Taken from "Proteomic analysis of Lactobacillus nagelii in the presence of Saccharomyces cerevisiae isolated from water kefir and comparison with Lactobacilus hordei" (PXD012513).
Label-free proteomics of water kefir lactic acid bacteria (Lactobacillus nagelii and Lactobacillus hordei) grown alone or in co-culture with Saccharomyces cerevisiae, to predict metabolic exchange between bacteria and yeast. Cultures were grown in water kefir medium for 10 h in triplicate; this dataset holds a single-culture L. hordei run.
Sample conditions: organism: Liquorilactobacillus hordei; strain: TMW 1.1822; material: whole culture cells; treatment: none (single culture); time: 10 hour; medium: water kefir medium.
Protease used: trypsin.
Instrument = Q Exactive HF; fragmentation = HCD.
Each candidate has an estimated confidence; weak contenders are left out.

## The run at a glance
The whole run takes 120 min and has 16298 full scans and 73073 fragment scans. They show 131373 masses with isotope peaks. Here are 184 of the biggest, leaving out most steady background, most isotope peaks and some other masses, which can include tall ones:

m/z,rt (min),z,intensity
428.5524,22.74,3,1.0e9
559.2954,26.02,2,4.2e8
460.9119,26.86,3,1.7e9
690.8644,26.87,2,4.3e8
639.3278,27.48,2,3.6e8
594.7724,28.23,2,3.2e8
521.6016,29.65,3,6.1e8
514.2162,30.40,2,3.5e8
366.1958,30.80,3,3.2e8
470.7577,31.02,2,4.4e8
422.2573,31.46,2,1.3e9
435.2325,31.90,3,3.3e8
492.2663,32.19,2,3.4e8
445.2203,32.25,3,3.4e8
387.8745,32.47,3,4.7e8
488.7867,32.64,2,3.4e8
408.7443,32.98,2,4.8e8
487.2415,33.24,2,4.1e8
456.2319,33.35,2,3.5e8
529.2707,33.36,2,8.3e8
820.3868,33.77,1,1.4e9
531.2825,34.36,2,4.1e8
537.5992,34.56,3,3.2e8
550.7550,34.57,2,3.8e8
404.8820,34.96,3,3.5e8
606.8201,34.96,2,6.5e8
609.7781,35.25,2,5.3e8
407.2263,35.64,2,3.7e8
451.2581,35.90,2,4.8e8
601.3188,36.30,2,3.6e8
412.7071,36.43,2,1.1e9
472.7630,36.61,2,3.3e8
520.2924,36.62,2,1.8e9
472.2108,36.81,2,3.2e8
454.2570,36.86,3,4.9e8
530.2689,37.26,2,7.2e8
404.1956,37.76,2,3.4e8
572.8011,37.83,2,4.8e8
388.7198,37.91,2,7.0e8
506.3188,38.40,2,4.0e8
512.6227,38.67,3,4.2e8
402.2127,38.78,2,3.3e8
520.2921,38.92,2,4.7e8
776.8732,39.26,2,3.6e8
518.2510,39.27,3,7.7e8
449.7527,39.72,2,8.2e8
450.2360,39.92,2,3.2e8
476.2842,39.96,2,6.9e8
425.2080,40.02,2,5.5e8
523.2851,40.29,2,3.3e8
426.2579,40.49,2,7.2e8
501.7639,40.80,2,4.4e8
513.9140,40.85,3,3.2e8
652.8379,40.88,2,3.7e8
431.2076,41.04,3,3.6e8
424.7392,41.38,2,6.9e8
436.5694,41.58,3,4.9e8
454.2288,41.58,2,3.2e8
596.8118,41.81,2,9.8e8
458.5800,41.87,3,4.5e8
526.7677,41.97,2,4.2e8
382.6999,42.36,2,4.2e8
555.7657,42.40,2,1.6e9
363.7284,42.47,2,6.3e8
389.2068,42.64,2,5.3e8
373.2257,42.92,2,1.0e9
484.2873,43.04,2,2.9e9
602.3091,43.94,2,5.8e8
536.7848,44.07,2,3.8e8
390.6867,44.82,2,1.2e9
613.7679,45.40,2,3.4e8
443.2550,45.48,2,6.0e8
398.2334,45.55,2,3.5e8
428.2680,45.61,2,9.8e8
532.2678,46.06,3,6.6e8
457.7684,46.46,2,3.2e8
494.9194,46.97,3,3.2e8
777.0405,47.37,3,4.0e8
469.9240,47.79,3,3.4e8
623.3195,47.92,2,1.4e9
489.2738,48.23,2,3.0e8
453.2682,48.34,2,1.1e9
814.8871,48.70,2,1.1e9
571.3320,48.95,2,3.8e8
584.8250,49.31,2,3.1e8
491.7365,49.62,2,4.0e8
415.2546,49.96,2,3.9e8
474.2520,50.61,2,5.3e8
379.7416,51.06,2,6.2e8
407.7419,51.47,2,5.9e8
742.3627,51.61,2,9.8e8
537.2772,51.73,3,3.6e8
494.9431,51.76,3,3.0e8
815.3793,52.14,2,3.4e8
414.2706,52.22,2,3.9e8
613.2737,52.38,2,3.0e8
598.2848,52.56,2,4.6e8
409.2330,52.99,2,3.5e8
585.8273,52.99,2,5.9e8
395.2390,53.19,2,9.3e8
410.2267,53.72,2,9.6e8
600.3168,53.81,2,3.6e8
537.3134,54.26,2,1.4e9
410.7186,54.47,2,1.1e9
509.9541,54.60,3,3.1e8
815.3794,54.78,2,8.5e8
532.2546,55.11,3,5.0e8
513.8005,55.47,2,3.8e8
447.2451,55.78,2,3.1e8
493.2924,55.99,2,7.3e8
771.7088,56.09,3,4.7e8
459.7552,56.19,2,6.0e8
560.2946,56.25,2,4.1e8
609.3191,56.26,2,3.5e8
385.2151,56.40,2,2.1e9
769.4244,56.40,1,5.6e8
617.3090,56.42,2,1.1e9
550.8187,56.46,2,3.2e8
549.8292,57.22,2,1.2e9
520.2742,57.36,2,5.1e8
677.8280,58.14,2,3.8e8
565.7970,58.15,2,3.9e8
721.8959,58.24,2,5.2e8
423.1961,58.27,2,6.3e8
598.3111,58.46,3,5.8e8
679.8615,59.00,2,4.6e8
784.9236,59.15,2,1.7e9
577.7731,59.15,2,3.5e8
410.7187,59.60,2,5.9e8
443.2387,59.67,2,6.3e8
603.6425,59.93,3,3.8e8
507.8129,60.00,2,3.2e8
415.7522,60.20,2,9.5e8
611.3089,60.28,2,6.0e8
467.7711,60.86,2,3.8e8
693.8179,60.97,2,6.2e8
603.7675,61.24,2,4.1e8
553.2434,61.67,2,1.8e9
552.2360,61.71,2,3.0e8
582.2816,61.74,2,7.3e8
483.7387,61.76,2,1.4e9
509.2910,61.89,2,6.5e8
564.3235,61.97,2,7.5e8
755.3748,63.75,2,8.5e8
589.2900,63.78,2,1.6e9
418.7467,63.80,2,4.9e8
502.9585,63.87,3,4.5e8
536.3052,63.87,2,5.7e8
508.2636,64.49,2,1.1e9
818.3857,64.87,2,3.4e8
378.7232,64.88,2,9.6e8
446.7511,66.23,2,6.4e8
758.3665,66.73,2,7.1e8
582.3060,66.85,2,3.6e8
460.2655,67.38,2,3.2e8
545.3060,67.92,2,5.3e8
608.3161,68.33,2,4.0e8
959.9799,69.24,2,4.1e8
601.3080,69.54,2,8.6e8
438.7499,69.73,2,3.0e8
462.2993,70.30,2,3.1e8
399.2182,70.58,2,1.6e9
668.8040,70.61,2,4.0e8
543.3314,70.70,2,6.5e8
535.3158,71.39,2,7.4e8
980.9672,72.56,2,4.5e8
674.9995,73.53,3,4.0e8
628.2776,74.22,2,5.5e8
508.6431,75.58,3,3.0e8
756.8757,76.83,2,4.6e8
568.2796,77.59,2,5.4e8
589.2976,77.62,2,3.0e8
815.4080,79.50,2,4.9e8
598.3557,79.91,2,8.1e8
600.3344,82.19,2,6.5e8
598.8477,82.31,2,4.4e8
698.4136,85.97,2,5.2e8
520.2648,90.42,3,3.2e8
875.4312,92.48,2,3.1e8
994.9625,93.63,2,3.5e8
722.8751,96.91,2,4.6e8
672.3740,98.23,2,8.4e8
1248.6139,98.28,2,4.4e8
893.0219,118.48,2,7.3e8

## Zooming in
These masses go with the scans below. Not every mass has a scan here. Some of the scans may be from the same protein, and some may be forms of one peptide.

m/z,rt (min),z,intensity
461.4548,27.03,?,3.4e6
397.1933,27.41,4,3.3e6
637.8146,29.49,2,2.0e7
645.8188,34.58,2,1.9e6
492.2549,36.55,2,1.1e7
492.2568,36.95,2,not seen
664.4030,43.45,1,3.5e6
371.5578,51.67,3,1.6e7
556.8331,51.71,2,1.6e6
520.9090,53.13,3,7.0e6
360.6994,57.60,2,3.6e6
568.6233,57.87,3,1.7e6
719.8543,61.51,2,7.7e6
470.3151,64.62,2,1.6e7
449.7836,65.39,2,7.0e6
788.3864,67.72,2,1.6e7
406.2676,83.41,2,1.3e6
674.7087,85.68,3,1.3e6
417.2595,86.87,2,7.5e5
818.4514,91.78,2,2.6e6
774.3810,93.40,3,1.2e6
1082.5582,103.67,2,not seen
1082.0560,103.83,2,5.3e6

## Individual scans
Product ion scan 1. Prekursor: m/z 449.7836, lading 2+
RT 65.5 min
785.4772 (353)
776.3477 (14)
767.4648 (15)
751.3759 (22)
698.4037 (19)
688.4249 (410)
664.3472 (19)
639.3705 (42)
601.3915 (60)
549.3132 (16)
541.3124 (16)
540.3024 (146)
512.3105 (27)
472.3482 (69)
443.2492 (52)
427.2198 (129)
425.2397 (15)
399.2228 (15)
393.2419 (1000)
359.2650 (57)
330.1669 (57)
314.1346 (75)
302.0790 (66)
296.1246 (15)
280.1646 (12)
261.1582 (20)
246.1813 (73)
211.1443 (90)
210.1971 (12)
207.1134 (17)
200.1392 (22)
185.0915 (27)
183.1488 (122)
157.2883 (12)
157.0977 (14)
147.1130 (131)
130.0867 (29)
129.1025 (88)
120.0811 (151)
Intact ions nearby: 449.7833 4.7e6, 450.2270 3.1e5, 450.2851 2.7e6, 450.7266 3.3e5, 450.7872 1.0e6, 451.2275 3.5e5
Sequences that fit:
1) LPSEILVK (99%)
From: Phenazine biosynthesis protein PhzF (BSQ49_05750, A0A3S6QP23, Liquorilactobacillus hordei)
Fragment annotation: y1-H2O 129.1025 | y1-NH3 130.0867 | y1 147.1130 | int(PS-CO) 157.0977 | a2 183.1488 | int(PS) 185.0915 | b2 211.1443 | y2 246.1813 | b3-H2O 280.1646 | int(PSE-H2O) 296.1246 | int(PSE) 314.1346 | int(SEI) 330.1669 | y3 359.2650 | y7++ 393.2419 | a4 399.2228 | b4 427.2198 | int(SEIL) 443.2492 | y4 472.3482 | a5 512.3105 | b5 540.3024 | y5 601.3915 | int(PSEILV) 639.3705 | y6 688.4249 | y7-H2O 767.4648 | y7 785.4772

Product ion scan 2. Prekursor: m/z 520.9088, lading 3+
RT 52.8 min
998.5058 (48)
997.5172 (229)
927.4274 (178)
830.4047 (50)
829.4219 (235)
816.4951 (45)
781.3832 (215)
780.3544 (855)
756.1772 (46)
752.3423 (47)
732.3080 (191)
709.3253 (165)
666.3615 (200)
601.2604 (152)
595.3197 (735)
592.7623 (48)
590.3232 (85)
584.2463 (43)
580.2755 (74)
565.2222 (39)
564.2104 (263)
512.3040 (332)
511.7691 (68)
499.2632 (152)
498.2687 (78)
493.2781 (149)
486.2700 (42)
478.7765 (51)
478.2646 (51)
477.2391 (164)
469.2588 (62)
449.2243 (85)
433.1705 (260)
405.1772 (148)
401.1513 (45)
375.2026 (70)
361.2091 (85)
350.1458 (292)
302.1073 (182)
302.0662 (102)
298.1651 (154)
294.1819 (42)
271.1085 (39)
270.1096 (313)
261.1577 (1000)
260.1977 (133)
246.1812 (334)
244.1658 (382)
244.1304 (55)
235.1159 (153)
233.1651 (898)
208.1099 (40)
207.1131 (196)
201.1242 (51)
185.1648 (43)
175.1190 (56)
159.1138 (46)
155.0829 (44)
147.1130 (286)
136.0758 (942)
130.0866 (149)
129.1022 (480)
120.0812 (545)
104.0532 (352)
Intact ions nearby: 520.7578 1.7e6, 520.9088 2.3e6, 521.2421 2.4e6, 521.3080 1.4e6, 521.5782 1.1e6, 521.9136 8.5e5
Sequences that fit:
1) MPGDYPAYAPHDVK (99%)
From: Gamma-glutamyl-gamma-aminobutyrate hydrolase (BSQ49_08960, A0A3Q8CKM9, Liquorilactobacillus hordei)
Fragment annotation: immonium M 104.0532 | y1-H2O 129.1022 | y1-NH3 130.0866 | immonium Y 136.0758 | y1 147.1130 | y2 246.1812 | int(PGD) 270.1096 | y5++ 298.1651 | int(PHD) 350.1458 | y3 361.2091 | b4 401.1513 | int(PGDY) 433.1705 | y4 498.2687 | y9++ 499.2632 | b5 564.2104 | y5 595.3197 | int(PGDYPA) 601.2604 | y6 666.3615 | b7 732.3080 | y7 829.4219 | y9 997.5172
Another precursor seems to contribute: LFAEMSTNK, 2+, precursor 520.76. Ions: y2 261.1577 | y5 580.2755 | y6 709.3253 | y7 780.3544 | y8 927.4274

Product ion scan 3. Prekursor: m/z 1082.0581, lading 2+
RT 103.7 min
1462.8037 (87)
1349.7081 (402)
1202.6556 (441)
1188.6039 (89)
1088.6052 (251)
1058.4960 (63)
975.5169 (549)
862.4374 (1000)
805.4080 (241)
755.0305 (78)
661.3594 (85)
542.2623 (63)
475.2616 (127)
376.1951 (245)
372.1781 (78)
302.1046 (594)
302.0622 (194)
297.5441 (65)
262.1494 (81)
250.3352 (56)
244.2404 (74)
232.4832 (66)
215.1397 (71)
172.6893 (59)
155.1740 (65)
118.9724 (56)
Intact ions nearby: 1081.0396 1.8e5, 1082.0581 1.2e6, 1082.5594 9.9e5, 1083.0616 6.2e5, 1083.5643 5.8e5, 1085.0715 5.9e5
Sequences that fit:
1) IEENSQLFNLLGGSSVVNSR (99%)
From: Gamma-glutamyl-gamma-aminobutyrate hydrolase (BSQ49_08960, A0A3Q8CKM9, Liquorilactobacillus hordei)
Fragment annotation: a2 215.1397 | y2 262.1494 | b3 372.1781 | y3 376.1951 | y4 475.2616 | y6 661.3594 | y8 805.4080 | y9 862.4374 | y10 975.5169 | b9-NH3 1058.4960 | y11 1088.6052 | b10 1188.6039 | y12 1202.6556 | y13 1349.7081 | y14 1462.8037

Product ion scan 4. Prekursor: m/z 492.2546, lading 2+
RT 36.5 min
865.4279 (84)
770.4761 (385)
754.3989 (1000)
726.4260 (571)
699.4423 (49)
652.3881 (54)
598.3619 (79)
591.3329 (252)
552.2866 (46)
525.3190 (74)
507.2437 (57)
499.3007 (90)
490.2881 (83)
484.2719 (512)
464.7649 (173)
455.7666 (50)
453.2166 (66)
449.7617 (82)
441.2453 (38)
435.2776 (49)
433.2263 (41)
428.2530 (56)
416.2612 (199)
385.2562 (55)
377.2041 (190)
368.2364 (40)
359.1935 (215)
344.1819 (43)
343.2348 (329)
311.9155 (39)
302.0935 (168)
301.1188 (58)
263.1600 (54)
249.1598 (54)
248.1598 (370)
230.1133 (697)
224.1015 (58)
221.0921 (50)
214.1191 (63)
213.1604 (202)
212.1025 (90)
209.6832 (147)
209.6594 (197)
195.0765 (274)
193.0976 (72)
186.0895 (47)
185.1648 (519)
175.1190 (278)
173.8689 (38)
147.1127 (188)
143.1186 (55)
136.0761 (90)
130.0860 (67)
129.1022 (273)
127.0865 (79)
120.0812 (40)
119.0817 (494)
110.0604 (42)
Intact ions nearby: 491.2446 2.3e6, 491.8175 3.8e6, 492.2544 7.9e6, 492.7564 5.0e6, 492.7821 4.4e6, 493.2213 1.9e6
Sequences that fit:
1) TQYTIETK (99%)
From: Phenazine biosynthesis protein PhzF (BSQ49_05750, A0A3S6QP23, Liquorilactobacillus hordei)
Fragment annotation: y1-H2O 129.1022 | y1-NH3 130.0860 | immonium Y 136.0761 | y1 147.1127 | b2-H2O 212.1025 | b2 230.1133 | y2 248.1598 | int(TIE) 344.1819 | y3-H2O 359.1935 | y3 377.2041 | y4 490.2881 | int(YTIE) 507.2437 | y5 591.3329 | y6 754.3989 | y7-NH3 865.4279

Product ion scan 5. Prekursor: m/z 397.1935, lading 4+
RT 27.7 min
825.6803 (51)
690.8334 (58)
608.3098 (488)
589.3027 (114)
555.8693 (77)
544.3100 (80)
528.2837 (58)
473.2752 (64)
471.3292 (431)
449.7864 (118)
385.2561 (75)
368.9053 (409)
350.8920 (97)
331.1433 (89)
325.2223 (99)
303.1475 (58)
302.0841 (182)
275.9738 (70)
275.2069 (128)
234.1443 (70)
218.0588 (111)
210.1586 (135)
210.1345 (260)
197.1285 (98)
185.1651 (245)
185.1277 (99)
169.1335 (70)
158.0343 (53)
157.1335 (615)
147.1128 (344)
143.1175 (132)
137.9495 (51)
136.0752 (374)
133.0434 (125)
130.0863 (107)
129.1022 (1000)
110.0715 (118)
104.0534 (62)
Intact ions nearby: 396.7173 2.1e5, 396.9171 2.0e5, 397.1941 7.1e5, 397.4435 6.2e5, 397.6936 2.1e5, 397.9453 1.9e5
Sequences that fit: no reliable match

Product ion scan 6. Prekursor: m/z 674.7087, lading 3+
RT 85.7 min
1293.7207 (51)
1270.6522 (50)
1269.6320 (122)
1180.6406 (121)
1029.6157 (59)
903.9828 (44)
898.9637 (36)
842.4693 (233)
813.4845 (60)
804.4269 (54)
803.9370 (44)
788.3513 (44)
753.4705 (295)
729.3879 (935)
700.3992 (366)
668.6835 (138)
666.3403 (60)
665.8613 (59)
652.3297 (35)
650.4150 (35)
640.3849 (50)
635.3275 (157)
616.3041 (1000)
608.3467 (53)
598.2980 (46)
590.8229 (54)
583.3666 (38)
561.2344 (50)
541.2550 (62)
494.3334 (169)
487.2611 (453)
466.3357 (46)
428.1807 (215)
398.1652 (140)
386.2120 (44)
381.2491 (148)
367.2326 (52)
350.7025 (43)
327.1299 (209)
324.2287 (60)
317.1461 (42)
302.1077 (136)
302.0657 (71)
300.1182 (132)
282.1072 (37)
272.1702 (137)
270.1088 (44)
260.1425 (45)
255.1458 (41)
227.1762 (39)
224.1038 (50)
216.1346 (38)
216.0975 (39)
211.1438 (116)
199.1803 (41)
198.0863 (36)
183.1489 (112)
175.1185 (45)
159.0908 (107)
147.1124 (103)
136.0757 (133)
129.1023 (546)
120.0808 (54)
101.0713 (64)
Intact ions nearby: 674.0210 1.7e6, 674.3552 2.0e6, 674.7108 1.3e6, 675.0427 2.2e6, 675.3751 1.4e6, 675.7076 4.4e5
Sequences that fit:
1) MKPIIGIPSDQLIETNPR (99%)
From: Gamma-glutamyl-gamma-aminobutyrate hydrolase (BSQ49_08960, A0A3Q8CKM9, Liquorilactobacillus hordei)
Fragment annotation: immonium Q 101.0713 | y1 175.1185 | int(PI-CO) 183.1489 | int(TN-H2O) 198.0863 | int(II-CO) 199.1803 | int(PI) 211.1438 | int(TN) 216.0975 | int(II) 227.1762 | y2-NH3 255.1458 | b2 260.1425 | y2 272.1702 | int(PSD-H2O) 282.1072 | int(PSD) 300.1182 | int(PII) 324.2287 | int(PIIG) 381.2491 | y3 386.2120 | y4 487.2611 | int(PIIGI) 494.3334 | b5 583.3666 | b11++ 590.8229 | y5-H2O 598.2980 | y5 616.3041 | y11++ 635.3275 | b6 640.3849 | y6 729.3879 | b7 753.4705 | y7 842.4693 | b11 1180.6406 | y11 1269.6320 | b12 1293.7207

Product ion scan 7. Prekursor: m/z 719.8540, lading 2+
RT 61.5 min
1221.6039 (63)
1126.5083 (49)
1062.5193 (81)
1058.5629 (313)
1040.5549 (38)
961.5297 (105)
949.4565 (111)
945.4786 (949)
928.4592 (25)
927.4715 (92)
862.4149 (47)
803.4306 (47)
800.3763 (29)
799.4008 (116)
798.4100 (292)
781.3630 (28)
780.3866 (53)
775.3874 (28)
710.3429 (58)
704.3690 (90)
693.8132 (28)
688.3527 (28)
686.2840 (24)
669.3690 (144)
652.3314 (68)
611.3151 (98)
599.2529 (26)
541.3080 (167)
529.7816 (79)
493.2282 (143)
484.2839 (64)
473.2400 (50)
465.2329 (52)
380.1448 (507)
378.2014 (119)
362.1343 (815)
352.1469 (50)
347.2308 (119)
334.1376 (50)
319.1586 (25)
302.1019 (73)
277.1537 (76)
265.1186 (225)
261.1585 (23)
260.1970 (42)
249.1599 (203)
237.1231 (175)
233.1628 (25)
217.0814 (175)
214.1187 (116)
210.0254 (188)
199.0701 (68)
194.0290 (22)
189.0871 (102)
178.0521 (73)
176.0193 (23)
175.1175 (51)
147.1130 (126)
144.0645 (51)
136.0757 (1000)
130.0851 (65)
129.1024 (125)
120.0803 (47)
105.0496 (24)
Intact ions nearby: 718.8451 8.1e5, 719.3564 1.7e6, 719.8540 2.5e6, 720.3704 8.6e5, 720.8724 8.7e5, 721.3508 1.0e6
Sequences that fit:
1) DTYIFEQGHSLK with an M+1 precursor (99%)
From: Phenazine biosynthesis protein PhzF (BSQ49_05750, A0A3S6QP23, Liquorilactobacillus hordei)
Fragment annotation: immonium F 120.0803 | y1-H2O 129.1024 | y1-NH3 130.0851 | immonium Y 136.0757 | y1 147.1130 | a2 189.0871 | b2-H2O 199.0701 | b2 217.0814 | int(IF-CO) 233.1628 | int(TY-CO) 237.1231 | int(YI-CO) 249.1599 | y2 260.1970 | int(IF) 261.1585 | int(TY) 265.1186 | int(YI) 277.1537 | y3 347.2308 | a3 352.1469 | b3-H2O 362.1343 | int(TYI) 378.2014 | b3 380.1448 | a4 465.2329 | y8++ 473.2400 | y4 484.2839 | b4 493.2282 | y9++ 529.7816 | y5 541.3080 | y10++ 611.3151 | y6 669.3690 | precursor-H2O++ 710.3429 | y7 798.4100 | y8-H2O 927.4715 | y8-NH3 928.4592 | y8 945.4786 | y9-H2O 1040.5549 | y9 1058.5629

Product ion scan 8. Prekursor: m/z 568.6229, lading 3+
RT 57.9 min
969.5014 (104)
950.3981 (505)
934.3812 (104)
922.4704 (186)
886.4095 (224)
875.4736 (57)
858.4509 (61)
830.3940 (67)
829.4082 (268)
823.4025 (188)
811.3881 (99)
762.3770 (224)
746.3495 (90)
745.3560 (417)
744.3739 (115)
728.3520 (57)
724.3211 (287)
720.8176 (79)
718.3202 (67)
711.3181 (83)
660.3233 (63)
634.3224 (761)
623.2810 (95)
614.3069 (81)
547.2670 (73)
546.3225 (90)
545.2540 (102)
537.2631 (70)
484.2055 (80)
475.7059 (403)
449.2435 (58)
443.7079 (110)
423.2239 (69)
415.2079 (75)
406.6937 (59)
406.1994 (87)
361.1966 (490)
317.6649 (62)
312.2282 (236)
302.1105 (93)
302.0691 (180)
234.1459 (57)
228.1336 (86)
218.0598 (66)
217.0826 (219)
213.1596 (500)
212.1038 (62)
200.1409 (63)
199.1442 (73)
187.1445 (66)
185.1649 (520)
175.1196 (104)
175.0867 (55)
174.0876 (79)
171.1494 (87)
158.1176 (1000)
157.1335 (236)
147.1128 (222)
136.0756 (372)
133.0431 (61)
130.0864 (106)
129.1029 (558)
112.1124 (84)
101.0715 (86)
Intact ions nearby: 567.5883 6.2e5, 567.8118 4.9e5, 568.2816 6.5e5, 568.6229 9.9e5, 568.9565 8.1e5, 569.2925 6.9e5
Sequences that fit:
1) KEENLNTLQPNFEK (99%)
From: Phenazine biosynthesis protein PhzF (BSQ49_05750, A0A3S6QP23, Liquorilactobacillus hordei)
Fragment annotation: immonium Q 101.0715 | y1-H2O 129.1029 | y1-NH3 130.0864 | y1 147.1128 | y5++ 317.6649 | y3-NH3 406.1994 | b7-NH3++ 406.6937 | b7++ 415.2079 | y3 423.2239 | b4-NH3 484.2055 | y4 537.2631 | b5 614.3069 | y5 634.3224 | b6-NH3 711.3181 | b6 728.3520 | y6-H2O 744.3739 | y6-NH3 745.3560 | y6 762.3770 | b7-H2O 811.3881 | b7 829.4082 | y7-NH3 858.4509 | y7 875.4736

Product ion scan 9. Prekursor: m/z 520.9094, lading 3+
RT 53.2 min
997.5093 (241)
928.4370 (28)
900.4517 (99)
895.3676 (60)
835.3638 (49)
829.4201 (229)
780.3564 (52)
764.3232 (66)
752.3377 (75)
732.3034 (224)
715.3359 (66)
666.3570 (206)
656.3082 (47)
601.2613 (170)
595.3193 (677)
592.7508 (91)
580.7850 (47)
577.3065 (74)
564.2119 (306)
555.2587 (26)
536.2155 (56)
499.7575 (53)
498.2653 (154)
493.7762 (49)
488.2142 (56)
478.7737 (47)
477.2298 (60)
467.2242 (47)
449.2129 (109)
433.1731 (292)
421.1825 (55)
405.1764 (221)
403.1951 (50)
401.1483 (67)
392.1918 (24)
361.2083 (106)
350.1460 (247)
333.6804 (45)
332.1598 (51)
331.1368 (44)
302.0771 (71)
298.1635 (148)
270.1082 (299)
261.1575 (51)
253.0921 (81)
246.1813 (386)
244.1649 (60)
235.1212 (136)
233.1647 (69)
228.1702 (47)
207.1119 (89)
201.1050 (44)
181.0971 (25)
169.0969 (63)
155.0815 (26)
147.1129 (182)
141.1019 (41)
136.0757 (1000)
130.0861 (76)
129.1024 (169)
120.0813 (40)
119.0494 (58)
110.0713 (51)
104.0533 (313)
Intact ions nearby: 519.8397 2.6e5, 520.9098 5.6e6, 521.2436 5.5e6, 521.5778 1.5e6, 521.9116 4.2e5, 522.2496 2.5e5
Same precursor as scan 2 and at about the same time. Shared peaks include scan 2's y2, y3, y4, y5, y5++, y6, y7 and y9.
Sequences that fit:
1) MPGDYPAYAPHDVK (99%)
From: Gamma-glutamyl-gamma-aminobutyrate hydrolase (BSQ49_08960, A0A3Q8CKM9, Liquorilactobacillus hordei)
Fragment annotation: immonium M 104.0533 | immonium H 110.0713 | y1-H2O 129.1024 | y1-NH3 130.0861 | immonium Y 136.0757 | int(PA-CO) 141.1019 | y1 147.1129 | int(PG) 155.0815 | int(PA) 169.0969 | a2 201.1050 | y2-H2O 228.1702 | int(PH) 235.1212 | y2 246.1813 | int(HD) 253.0921 | int(PGD) 270.1082 | y5++ 298.1635 | int(YPA) 332.1598 | y6++ 333.6804 | int(PHD) 350.1460 | y3 361.2083 | b4 401.1483 | int(PAYA) 403.1951 | int(APHD) 421.1825 | int(PGDY) 433.1731 | int(PHDV) 449.2129 | y13+++ 477.2298 | y4 498.2653 | a5 536.2155 | b5 564.2119 | y5-H2O 577.3065 | y10++ 580.7850 | y5 595.3193 | int(PGDYPA) 601.2613 | y6 666.3570 | y13++ 715.3359 | b7 732.3034 | y7 829.4201 | b8 895.3676 | y8 900.4517 | y9 997.5093

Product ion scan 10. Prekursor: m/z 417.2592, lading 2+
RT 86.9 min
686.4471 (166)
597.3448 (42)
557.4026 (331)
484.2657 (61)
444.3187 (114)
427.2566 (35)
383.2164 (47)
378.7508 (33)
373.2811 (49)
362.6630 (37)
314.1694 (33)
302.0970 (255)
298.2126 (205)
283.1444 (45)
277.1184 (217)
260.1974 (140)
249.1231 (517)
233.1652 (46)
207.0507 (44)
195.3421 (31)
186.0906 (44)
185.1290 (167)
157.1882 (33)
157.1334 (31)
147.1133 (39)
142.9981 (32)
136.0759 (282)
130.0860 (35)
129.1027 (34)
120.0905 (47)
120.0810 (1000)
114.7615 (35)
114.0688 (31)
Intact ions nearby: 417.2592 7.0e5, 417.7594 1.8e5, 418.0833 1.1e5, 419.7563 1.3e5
Sequences that fit:
1) FEIALIK (99%)
From: Gamma-glutamyl-gamma-aminobutyrate hydrolase (BSQ49_08960, A0A3Q8CKM9, Liquorilactobacillus hordei)
Fragment annotation: immonium F 120.0810 | y1-H2O 129.1027 | y1-NH3 130.0860 | y1 147.1133 | int(IA-CO) 157.1334 | int(IA) 185.1290 | a2 249.1231 | y2 260.1974 | b2 277.1184 | int(IAL) 298.2126 | int(EIA) 314.1694 | y3 373.2811 | int(EIAL) 427.2566 | y4 444.3187 | y5 557.4026 | y6 686.4471

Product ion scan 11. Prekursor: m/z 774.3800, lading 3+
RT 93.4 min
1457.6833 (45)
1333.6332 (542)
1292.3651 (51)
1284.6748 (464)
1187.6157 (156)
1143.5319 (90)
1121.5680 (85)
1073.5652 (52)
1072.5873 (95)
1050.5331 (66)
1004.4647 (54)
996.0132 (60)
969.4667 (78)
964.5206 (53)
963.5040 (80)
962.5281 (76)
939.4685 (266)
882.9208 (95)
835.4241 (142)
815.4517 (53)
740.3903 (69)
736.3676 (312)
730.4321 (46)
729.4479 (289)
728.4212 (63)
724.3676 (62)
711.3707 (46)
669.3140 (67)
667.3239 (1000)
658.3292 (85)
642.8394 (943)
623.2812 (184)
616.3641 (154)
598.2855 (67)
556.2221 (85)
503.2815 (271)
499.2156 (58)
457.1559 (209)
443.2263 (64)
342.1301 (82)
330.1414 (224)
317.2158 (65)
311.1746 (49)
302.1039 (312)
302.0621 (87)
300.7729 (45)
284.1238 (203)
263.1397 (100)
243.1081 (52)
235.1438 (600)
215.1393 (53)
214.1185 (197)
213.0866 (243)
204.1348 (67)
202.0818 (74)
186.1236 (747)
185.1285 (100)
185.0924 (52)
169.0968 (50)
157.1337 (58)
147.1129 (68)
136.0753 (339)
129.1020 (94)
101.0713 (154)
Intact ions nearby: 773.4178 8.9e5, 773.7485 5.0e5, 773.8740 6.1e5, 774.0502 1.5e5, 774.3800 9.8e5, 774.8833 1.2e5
Sequences that fit:
1) SNQILAVQWHPENLWQNDK with an M+1 precursor (55%)
From: Gamma-glutamyl-gamma-aminobutyrate hydrolase (BSQ49_08960, A0A3Q8CKM9, Liquorilactobacillus hordei), if the peptide is right
Fragment annotation: immonium Q 101.0713 | y1-H2O 129.1020 | y1 147.1129 | b2 202.0818 | b3 330.1414 | b4 443.2263 | y14++ 882.9208 | y15++ 939.4685 | y16++ 996.0132 | y9 1143.5319

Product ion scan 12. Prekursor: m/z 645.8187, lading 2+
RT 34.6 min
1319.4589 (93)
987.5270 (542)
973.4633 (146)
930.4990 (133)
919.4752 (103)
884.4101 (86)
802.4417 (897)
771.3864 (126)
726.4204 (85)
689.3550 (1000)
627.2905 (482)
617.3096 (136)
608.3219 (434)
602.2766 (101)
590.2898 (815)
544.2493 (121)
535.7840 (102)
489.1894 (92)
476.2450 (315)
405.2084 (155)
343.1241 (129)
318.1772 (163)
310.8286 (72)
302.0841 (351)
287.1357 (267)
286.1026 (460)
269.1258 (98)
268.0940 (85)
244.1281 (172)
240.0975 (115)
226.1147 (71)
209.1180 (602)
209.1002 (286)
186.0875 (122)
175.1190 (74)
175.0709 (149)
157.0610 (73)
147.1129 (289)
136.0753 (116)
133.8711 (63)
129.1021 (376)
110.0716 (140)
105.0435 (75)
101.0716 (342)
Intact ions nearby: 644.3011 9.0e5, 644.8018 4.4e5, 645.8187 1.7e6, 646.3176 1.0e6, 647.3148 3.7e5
Sequences that fit:
1) DSTGQLVNASGNK (99%)
From: Flagellar biosynthesis protein FlgG (BSQ49_10920, A0A3Q8CAG0, Liquorilactobacillus hordei)
Fragment annotation: immonium Q 101.0716 | y1-H2O 129.1021 | y1 147.1129 | a2 175.0709 | int(GQ) 186.0875 | y2-NH3 244.1281 | b3-H2O 286.1026 | y6-NH3++ 287.1357 | y3 318.1772 | b4-H2O 343.1241 | y4 405.2084 | y5 476.2450 | b5 489.1894 | y11-H2O++ 535.7840 | y6 590.2898 | b6 602.2766 | y7 689.3550 | y8 802.4417 | y9 930.4990 | b10 973.4633 | y10 987.5270

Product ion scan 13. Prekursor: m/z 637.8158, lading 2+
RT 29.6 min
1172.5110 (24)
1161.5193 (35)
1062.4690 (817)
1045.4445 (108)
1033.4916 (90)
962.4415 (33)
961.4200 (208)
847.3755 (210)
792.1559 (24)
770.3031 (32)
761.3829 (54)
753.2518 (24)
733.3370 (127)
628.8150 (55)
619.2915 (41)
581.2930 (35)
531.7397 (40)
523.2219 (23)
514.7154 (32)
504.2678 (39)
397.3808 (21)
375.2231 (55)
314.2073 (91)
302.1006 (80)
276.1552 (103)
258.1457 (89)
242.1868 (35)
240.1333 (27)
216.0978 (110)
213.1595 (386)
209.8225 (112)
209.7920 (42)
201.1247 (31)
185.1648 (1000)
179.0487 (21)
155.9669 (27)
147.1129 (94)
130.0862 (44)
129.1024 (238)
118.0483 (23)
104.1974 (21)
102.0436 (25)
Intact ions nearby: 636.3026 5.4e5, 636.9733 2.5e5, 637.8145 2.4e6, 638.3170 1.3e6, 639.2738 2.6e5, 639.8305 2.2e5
Sequences that fit:
1) LVTNNNDEVEK (99%)
From: Phenazine biosynthesis protein PhzF (BSQ49_05750, A0A3S6QP23, Liquorilactobacillus hordei)
Fragment annotation: y1-H2O 129.1024 | y1-NH3 130.0862 | y1 147.1129 | a2 185.1648 | int(VT) 201.1247 | b2 213.1595 | int(TN) 216.0978 | y2-H2O 258.1457 | y2 276.1552 | b3 314.2073 | y3 375.2231 | y4 504.2678 | y9-NH3++ 523.2219 | y9++ 531.7397 | y5 619.2915 | precursor-H2O++ 628.8150 | y6 733.3370 | y7 847.3755 | y8 961.4200 | y9-NH3 1045.4445 | y9 1062.4690

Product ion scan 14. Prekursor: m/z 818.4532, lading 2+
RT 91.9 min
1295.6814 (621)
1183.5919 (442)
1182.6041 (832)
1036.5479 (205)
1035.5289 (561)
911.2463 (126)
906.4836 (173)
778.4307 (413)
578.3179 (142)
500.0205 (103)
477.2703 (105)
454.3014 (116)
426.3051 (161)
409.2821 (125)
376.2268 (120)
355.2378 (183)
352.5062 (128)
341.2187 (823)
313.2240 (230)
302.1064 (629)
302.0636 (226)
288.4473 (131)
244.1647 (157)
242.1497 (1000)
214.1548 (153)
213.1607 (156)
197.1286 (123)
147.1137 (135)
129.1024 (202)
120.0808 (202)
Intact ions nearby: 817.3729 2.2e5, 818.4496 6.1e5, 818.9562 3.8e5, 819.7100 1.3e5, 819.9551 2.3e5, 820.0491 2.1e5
Sequences that fit:
1) AGIVLFEQSLTTTQK (99%)
From: Phenazine biosynthesis protein PhzF (BSQ49_05750, A0A3S6QP23, Liquorilactobacillus hordei)
Fragment annotation: immonium F 120.0808 | y1-H2O 129.1024 | y1 147.1137 | int(IV) 213.1607 | a3 214.1548 | b3 242.1497 | a4 313.2240 | b4 341.2187 | a5 426.3051 | b5 454.3014 | y4 477.2703 | y5 578.3179 | y7 778.4307 | y8 906.4836 | y9 1035.5289 | y10 1182.6041 | y11 1295.6814

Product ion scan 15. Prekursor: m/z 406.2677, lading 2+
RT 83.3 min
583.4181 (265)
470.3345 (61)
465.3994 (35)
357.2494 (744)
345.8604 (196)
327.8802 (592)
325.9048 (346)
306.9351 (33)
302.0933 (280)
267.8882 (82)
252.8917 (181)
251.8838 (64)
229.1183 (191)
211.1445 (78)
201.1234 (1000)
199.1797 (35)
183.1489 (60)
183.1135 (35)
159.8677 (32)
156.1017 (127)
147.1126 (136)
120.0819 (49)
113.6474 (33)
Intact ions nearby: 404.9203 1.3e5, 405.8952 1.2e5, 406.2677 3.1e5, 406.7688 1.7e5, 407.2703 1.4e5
Sequences that fit:
1) DILIPIK (95%)
From: Phenazine biosynthesis protein PhzF (BSQ49_05750, A0A3S6QP23, Liquorilactobacillus hordei)
Fragment annotation: y1 147.1126 | int(IP-CO) 183.1489 | a2 201.1234 | int(IP) 211.1445 | b2 229.1183 | y3 357.2494 | y4 470.3345 | y5 583.4181

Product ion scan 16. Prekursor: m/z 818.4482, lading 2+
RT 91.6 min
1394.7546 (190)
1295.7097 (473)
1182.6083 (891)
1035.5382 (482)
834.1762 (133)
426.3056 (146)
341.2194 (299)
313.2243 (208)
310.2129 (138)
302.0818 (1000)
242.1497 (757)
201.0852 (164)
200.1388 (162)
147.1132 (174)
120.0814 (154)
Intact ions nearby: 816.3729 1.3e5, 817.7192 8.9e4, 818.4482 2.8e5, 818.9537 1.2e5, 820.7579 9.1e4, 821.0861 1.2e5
Same precursor as scan 14 and at about the same time. Recurring here: that scan's b3, b4, y1, y9, y10 and y11.
Sequences that fit:
1) AGIVLFEQSLTTTQK (90%)
From: Phenazine biosynthesis protein PhzF (BSQ49_05750, A0A3S6QP23, Liquorilactobacillus hordei)
Fragment annotation: immonium F 120.0814 | y1 147.1132 | b3 242.1497 | a4 313.2243 | b4 341.2194 | y9 1035.5382 | y10 1182.6083 | y11 1295.7097 | y12 1394.7546

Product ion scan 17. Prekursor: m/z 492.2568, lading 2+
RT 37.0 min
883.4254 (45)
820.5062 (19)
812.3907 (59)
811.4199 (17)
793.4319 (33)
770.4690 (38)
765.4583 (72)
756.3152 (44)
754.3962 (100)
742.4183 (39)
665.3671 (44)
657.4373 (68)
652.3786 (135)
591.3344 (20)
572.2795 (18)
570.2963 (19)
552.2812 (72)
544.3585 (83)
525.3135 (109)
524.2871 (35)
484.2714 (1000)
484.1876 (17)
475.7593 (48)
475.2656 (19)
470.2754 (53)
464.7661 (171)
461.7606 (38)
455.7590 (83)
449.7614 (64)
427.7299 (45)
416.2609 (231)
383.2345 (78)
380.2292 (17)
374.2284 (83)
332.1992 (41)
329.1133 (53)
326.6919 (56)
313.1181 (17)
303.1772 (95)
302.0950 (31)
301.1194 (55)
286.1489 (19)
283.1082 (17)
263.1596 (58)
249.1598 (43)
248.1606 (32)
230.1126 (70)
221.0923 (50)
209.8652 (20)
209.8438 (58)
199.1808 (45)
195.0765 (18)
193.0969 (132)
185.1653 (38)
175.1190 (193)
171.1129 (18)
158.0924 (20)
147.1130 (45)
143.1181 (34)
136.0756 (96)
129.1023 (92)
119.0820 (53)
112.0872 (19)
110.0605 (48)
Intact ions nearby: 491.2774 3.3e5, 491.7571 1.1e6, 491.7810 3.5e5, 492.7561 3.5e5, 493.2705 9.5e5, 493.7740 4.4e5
Same precursor as scan 4 and at about the same time. Recurring here: that scan's b2, y1, y2, y5 and y6.
Sequences that fit:
1) TQYTIETK (90%)
From: Phenazine biosynthesis protein PhzF (BSQ49_05750, A0A3S6QP23, Liquorilactobacillus hordei)
Fragment annotation: y1-H2O 129.1023 | immonium Y 136.0756 | y1 147.1130 | b2 230.1126 | y2 248.1606 | y5 591.3344 | y6 754.3962

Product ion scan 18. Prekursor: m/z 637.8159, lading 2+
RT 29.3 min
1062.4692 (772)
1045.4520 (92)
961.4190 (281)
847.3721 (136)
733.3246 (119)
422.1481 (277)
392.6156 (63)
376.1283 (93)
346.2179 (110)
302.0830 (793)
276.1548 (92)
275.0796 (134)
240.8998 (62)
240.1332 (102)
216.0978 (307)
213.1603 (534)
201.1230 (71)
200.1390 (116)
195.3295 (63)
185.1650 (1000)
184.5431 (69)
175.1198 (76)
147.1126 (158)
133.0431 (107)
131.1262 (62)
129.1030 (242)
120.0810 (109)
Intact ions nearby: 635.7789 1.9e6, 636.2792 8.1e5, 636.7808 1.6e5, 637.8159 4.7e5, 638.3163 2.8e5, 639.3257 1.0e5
The same precursor as scan 13 and at about the same time. Recurring here: scan 13's b2, y1, y2, y7, y8 and y9.
Sequences that fit:
1) LVTNNNDEVEK (99%)
From: Phenazine biosynthesis protein PhzF (BSQ49_05750, A0A3S6QP23, Liquorilactobacillus hordei)
Fragment annotation: y1-H2O 129.1030 | y1 147.1126 | a2 185.1650 | int(VT) 201.1230 | b2 213.1603 | int(TN) 216.0978 | y2 276.1548 | y7 847.3721 | y8 961.4190 | y9-NH3 1045.4520 | y9 1062.4692

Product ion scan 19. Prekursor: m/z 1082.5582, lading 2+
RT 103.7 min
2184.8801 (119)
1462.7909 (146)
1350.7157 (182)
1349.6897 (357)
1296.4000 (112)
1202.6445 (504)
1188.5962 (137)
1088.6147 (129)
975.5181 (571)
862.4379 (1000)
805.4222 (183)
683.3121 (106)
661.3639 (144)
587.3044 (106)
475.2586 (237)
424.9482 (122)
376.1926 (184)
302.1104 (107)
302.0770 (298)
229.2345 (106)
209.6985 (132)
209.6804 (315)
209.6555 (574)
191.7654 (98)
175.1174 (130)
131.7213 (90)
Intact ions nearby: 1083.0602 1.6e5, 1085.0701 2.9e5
Sequences that fit:
1) IEENSQLFNLLGGSSVVNSR with an M+1 precursor (99%)
From: Gamma-glutamyl-gamma-aminobutyrate hydrolase (BSQ49_08960, A0A3Q8CKM9, Liquorilactobacillus hordei)
Fragment annotation: y1 175.1174 | y3 376.1926 | y4 475.2586 | y6 661.3639 | b6-H2O 683.3121 | y8 805.4222 | y9 862.4379 | y10 975.5181 | y11 1088.6147 | b10 1188.5962 | y12 1202.6445 | y14 1462.7909

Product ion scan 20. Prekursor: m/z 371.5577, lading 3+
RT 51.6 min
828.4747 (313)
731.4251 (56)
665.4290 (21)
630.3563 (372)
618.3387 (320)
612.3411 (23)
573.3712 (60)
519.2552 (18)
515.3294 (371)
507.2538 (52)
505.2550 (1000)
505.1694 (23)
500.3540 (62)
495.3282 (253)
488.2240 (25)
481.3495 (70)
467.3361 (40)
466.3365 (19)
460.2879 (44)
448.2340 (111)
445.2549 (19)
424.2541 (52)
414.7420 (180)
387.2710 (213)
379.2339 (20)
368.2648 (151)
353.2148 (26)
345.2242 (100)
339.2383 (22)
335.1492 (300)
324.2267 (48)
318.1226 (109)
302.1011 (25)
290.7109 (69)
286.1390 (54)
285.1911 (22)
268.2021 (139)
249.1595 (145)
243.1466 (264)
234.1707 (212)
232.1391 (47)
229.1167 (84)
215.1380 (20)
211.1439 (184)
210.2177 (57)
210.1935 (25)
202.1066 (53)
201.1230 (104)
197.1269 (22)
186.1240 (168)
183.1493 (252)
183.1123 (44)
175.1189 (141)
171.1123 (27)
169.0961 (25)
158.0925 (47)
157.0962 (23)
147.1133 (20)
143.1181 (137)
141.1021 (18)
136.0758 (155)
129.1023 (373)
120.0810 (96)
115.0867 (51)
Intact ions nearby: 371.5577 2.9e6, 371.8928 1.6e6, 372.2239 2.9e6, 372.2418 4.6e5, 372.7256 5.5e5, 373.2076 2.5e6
Sequences that fit:
1) VGKPILGIC[+57.0215]R (99%)
From: Gamma-glutamyl-gamma-aminobutyrate hydrolase (BSQ49_08960, A0A3Q8CKM9, Liquorilactobacillus hordei)
Fragment annotation: a2 129.1023 | int(LG-CO) 143.1181 | b2 157.0962 | y1-NH3 158.0925 | int(LG) 171.1123 | y1 175.1189 | b4-NH3++ 183.1123 | int(PI-CO) 183.1493 | int(GK) 186.1240 | int(PI) 211.1439 | b3 285.1911 | y2-NH3 318.1226 | int(PIL) 324.2267 | y2 335.1492 | int(KPI) 339.2383 | y7++ 414.7420 | y3 448.2340 | a5 467.3361 | y4-NH3 488.2240 | b5 495.3282 | y4 505.2550 | y5 618.3387 | b7 665.4290 | y6 731.4251 | y7 828.4747

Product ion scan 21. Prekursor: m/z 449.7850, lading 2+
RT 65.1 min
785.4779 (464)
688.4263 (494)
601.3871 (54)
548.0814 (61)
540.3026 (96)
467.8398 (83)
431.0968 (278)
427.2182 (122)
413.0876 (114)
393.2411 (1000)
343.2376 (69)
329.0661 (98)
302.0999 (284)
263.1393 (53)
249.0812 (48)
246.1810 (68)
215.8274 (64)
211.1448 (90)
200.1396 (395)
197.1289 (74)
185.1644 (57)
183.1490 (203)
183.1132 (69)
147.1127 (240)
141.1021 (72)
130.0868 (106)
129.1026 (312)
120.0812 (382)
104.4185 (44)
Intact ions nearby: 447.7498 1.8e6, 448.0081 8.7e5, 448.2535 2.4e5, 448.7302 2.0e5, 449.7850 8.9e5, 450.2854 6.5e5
The same precursor as scan 1 and at about the same time. Shared peaks include that scan's b4, b5, y1, y2, y5, y6, y7 and y7++.
Sequences that fit:
1) LPSEILVK (99%)
From: Phenazine biosynthesis protein PhzF (BSQ49_05750, A0A3S6QP23, Liquorilactobacillus hordei)
Fragment annotation: y1-H2O 129.1026 | y1-NH3 130.0868 | y1 147.1127 | a2 183.1490 | b2 211.1448 | y2 246.1810 | y7++ 393.2411 | b4 427.2182 | b5 540.3026 | y5 601.3871 | y6 688.4263 | y7 785.4779

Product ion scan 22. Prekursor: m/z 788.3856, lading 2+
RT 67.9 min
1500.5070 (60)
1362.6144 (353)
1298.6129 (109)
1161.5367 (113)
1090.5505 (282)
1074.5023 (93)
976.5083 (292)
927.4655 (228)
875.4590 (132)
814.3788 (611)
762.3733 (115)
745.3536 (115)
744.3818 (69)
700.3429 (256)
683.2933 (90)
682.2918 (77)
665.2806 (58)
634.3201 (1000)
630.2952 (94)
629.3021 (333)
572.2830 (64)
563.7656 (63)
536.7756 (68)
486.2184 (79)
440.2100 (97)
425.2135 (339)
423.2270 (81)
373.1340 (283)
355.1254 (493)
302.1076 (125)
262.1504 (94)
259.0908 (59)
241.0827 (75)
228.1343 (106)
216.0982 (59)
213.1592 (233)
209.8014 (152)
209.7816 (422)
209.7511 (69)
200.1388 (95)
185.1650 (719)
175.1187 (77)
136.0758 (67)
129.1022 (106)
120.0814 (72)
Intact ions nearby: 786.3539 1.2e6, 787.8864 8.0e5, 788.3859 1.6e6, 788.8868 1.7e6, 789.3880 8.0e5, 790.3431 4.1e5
Compared with scan 8, this peptide measures about 128.09 Da lighter. The peaks in common include scan 8's y3, y5, y6 and y7. Shifted by that mass: that scan's b5 to 486.2184 (b4 here).
Sequences that fit:
1) EENLNTLQPNFEK (99%)
From: Phenazine biosynthesis protein PhzF (BSQ49_05750, A0A3S6QP23, Liquorilactobacillus hordei)
Fragment annotation: immonium F 120.0814 | y1-H2O 129.1022 | int(NL-CO) 200.1388 | int(NT) 216.0982 | int(NL) 228.1343 | b2-H2O 241.0827 | b2 259.0908 | b3-H2O 355.1254 | b3 373.1340 | y3 423.2270 | b4 486.2184 | y9-H2O++ 536.7756 | y5 634.3201 | b6-H2O 683.2933 | y6-NH3 745.3536 | y6 762.3733 | b7 814.3788 | y7 875.4590 | y8 976.5083 | y9 1090.5505

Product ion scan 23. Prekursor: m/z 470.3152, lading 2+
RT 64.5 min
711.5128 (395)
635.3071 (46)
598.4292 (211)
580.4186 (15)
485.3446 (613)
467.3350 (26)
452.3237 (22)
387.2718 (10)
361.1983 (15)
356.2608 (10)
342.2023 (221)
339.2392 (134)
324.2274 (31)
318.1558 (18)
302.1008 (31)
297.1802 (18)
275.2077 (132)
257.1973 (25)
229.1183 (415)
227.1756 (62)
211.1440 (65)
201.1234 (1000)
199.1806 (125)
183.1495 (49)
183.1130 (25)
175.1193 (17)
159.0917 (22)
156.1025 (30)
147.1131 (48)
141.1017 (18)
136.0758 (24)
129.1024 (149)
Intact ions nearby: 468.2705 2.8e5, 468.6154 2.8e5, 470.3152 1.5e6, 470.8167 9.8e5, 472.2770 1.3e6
Against scan 15, the neutral mass is about 128.10 Da heavier. Shared peaks include scan 15's b2 and y1. Shifted by that mass: that scan's y3 to 485.3446 (y4 here), y4 to 598.4292 (y5 here), y5 to 711.5128 (y6 here).
Sequences that fit:
1) DILIPIKK (99%)
From: Phenazine biosynthesis protein PhzF (BSQ49_05750, A0A3S6QP23, Liquorilactobacillus hordei)
Fragment annotation: y1-H2O 129.1024 | y1 147.1131 | int(IP-CO) 183.1495 | int(IL-CO) 199.1806 | a2 201.1234 | int(IP) 211.1440 | int(IL) 227.1756 | b2 229.1183 | y2-H2O 257.1973 | y2 275.2077 | int(LIP) 324.2274 | int(PIK) 339.2392 | b3 342.2023 | y6++ 356.2608 | int(IPIK) 452.3237 | y4-H2O 467.3350 | y4 485.3446 | y5 598.4292 | y6 711.5128

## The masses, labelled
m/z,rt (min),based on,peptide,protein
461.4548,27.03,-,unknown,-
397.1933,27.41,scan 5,unknown,-
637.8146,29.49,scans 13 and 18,LVTNNNDEVEK,Phenazine biosynthesis protein PhzF (A0A3S6QP23)
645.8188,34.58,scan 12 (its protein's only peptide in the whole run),DSTGQLVNASGNK,Flagellar biosynthesis protein FlgG (A0A3Q8CAG0) (rests on one peptide)
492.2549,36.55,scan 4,TQYTIETK,Phenazine biosynthesis protein PhzF (A0A3S6QP23)
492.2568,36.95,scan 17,TQYTIETK,Phenazine biosynthesis protein PhzF (A0A3S6QP23)
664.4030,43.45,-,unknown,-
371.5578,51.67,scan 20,VGKPILGIC[+57.0215]R,Gamma-glutamyl-gamma-aminobutyrate hydrolase (A0A3Q8CKM9)
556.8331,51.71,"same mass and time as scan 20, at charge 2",VGKPILGIC[+57.0215]R,Gamma-glutamyl-gamma-aminobutyrate hydrolase (A0A3Q8CKM9)
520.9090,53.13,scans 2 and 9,MPGDYPAYAPHDVK,Gamma-glutamyl-gamma-aminobutyrate hydrolase (A0A3Q8CKM9)
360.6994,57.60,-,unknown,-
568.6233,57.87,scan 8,KEENLNTLQPNFEK,Phenazine biosynthesis protein PhzF (A0A3S6QP23)
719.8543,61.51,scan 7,DTYIFEQGHSLK with an M+1 precursor,Phenazine biosynthesis protein PhzF (A0A3S6QP23)
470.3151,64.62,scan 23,DILIPIKK,Phenazine biosynthesis protein PhzF (A0A3S6QP23)
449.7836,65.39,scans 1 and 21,LPSEILVK,Phenazine biosynthesis protein PhzF (A0A3S6QP23)
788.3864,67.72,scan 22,EENLNTLQPNFEK,Phenazine biosynthesis protein PhzF (A0A3S6QP23)
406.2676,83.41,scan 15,DILIPIK,Phenazine biosynthesis protein PhzF (A0A3S6QP23)
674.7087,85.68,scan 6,MKPIIGIPSDQLIETNPR,Gamma-glutamyl-gamma-aminobutyrate hydrolase (A0A3Q8CKM9)
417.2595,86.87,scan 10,FEIALIK,Gamma-glutamyl-gamma-aminobutyrate hydrolase (A0A3Q8CKM9)
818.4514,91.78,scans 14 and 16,AGIVLFEQSLTTTQK,Phenazine biosynthesis protein PhzF (A0A3S6QP23)
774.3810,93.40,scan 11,SNQILAVQWHPENLWQNDK with an M+1 precursor (uncertain),"Gamma-glutamyl-gamma-aminobutyrate hydrolase (A0A3Q8CKM9), if the peptide is right"
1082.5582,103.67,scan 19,IEENSQLFNLLGGSSVVNSR with an M+1 precursor,Gamma-glutamyl-gamma-aminobutyrate hydrolase (A0A3Q8CKM9)
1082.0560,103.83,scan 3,IEENSQLFNLLGGSSVVNSR,Gamma-glutamyl-gamma-aminobutyrate hydrolase (A0A3Q8CKM9)

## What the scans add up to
- Scans 1, 4, 7, 8, 13, 14, 15, 16, 17, 18, 21, 22 and 23: 9 peptides of Phenazine biosynthesis protein PhzF (BSQ49_05750, A0A3S6QP23, Liquorilactobacillus hordei). These scans cover residues 21-35, 92-99, 154-174 and 234-264 of its 282 residues.
- Scans 2, 3, 6, 9, 10, 19 and 20: 5 peptides of Gamma-glutamyl-gamma-aminobutyrate hydrolase (BSQ49_08960, A0A3Q8CKM9, Liquorilactobacillus hordei). These scans cover residues 1-32, 99-105, 110-119 and 162-181 of its 257 residues. Scan 11 may belong here too.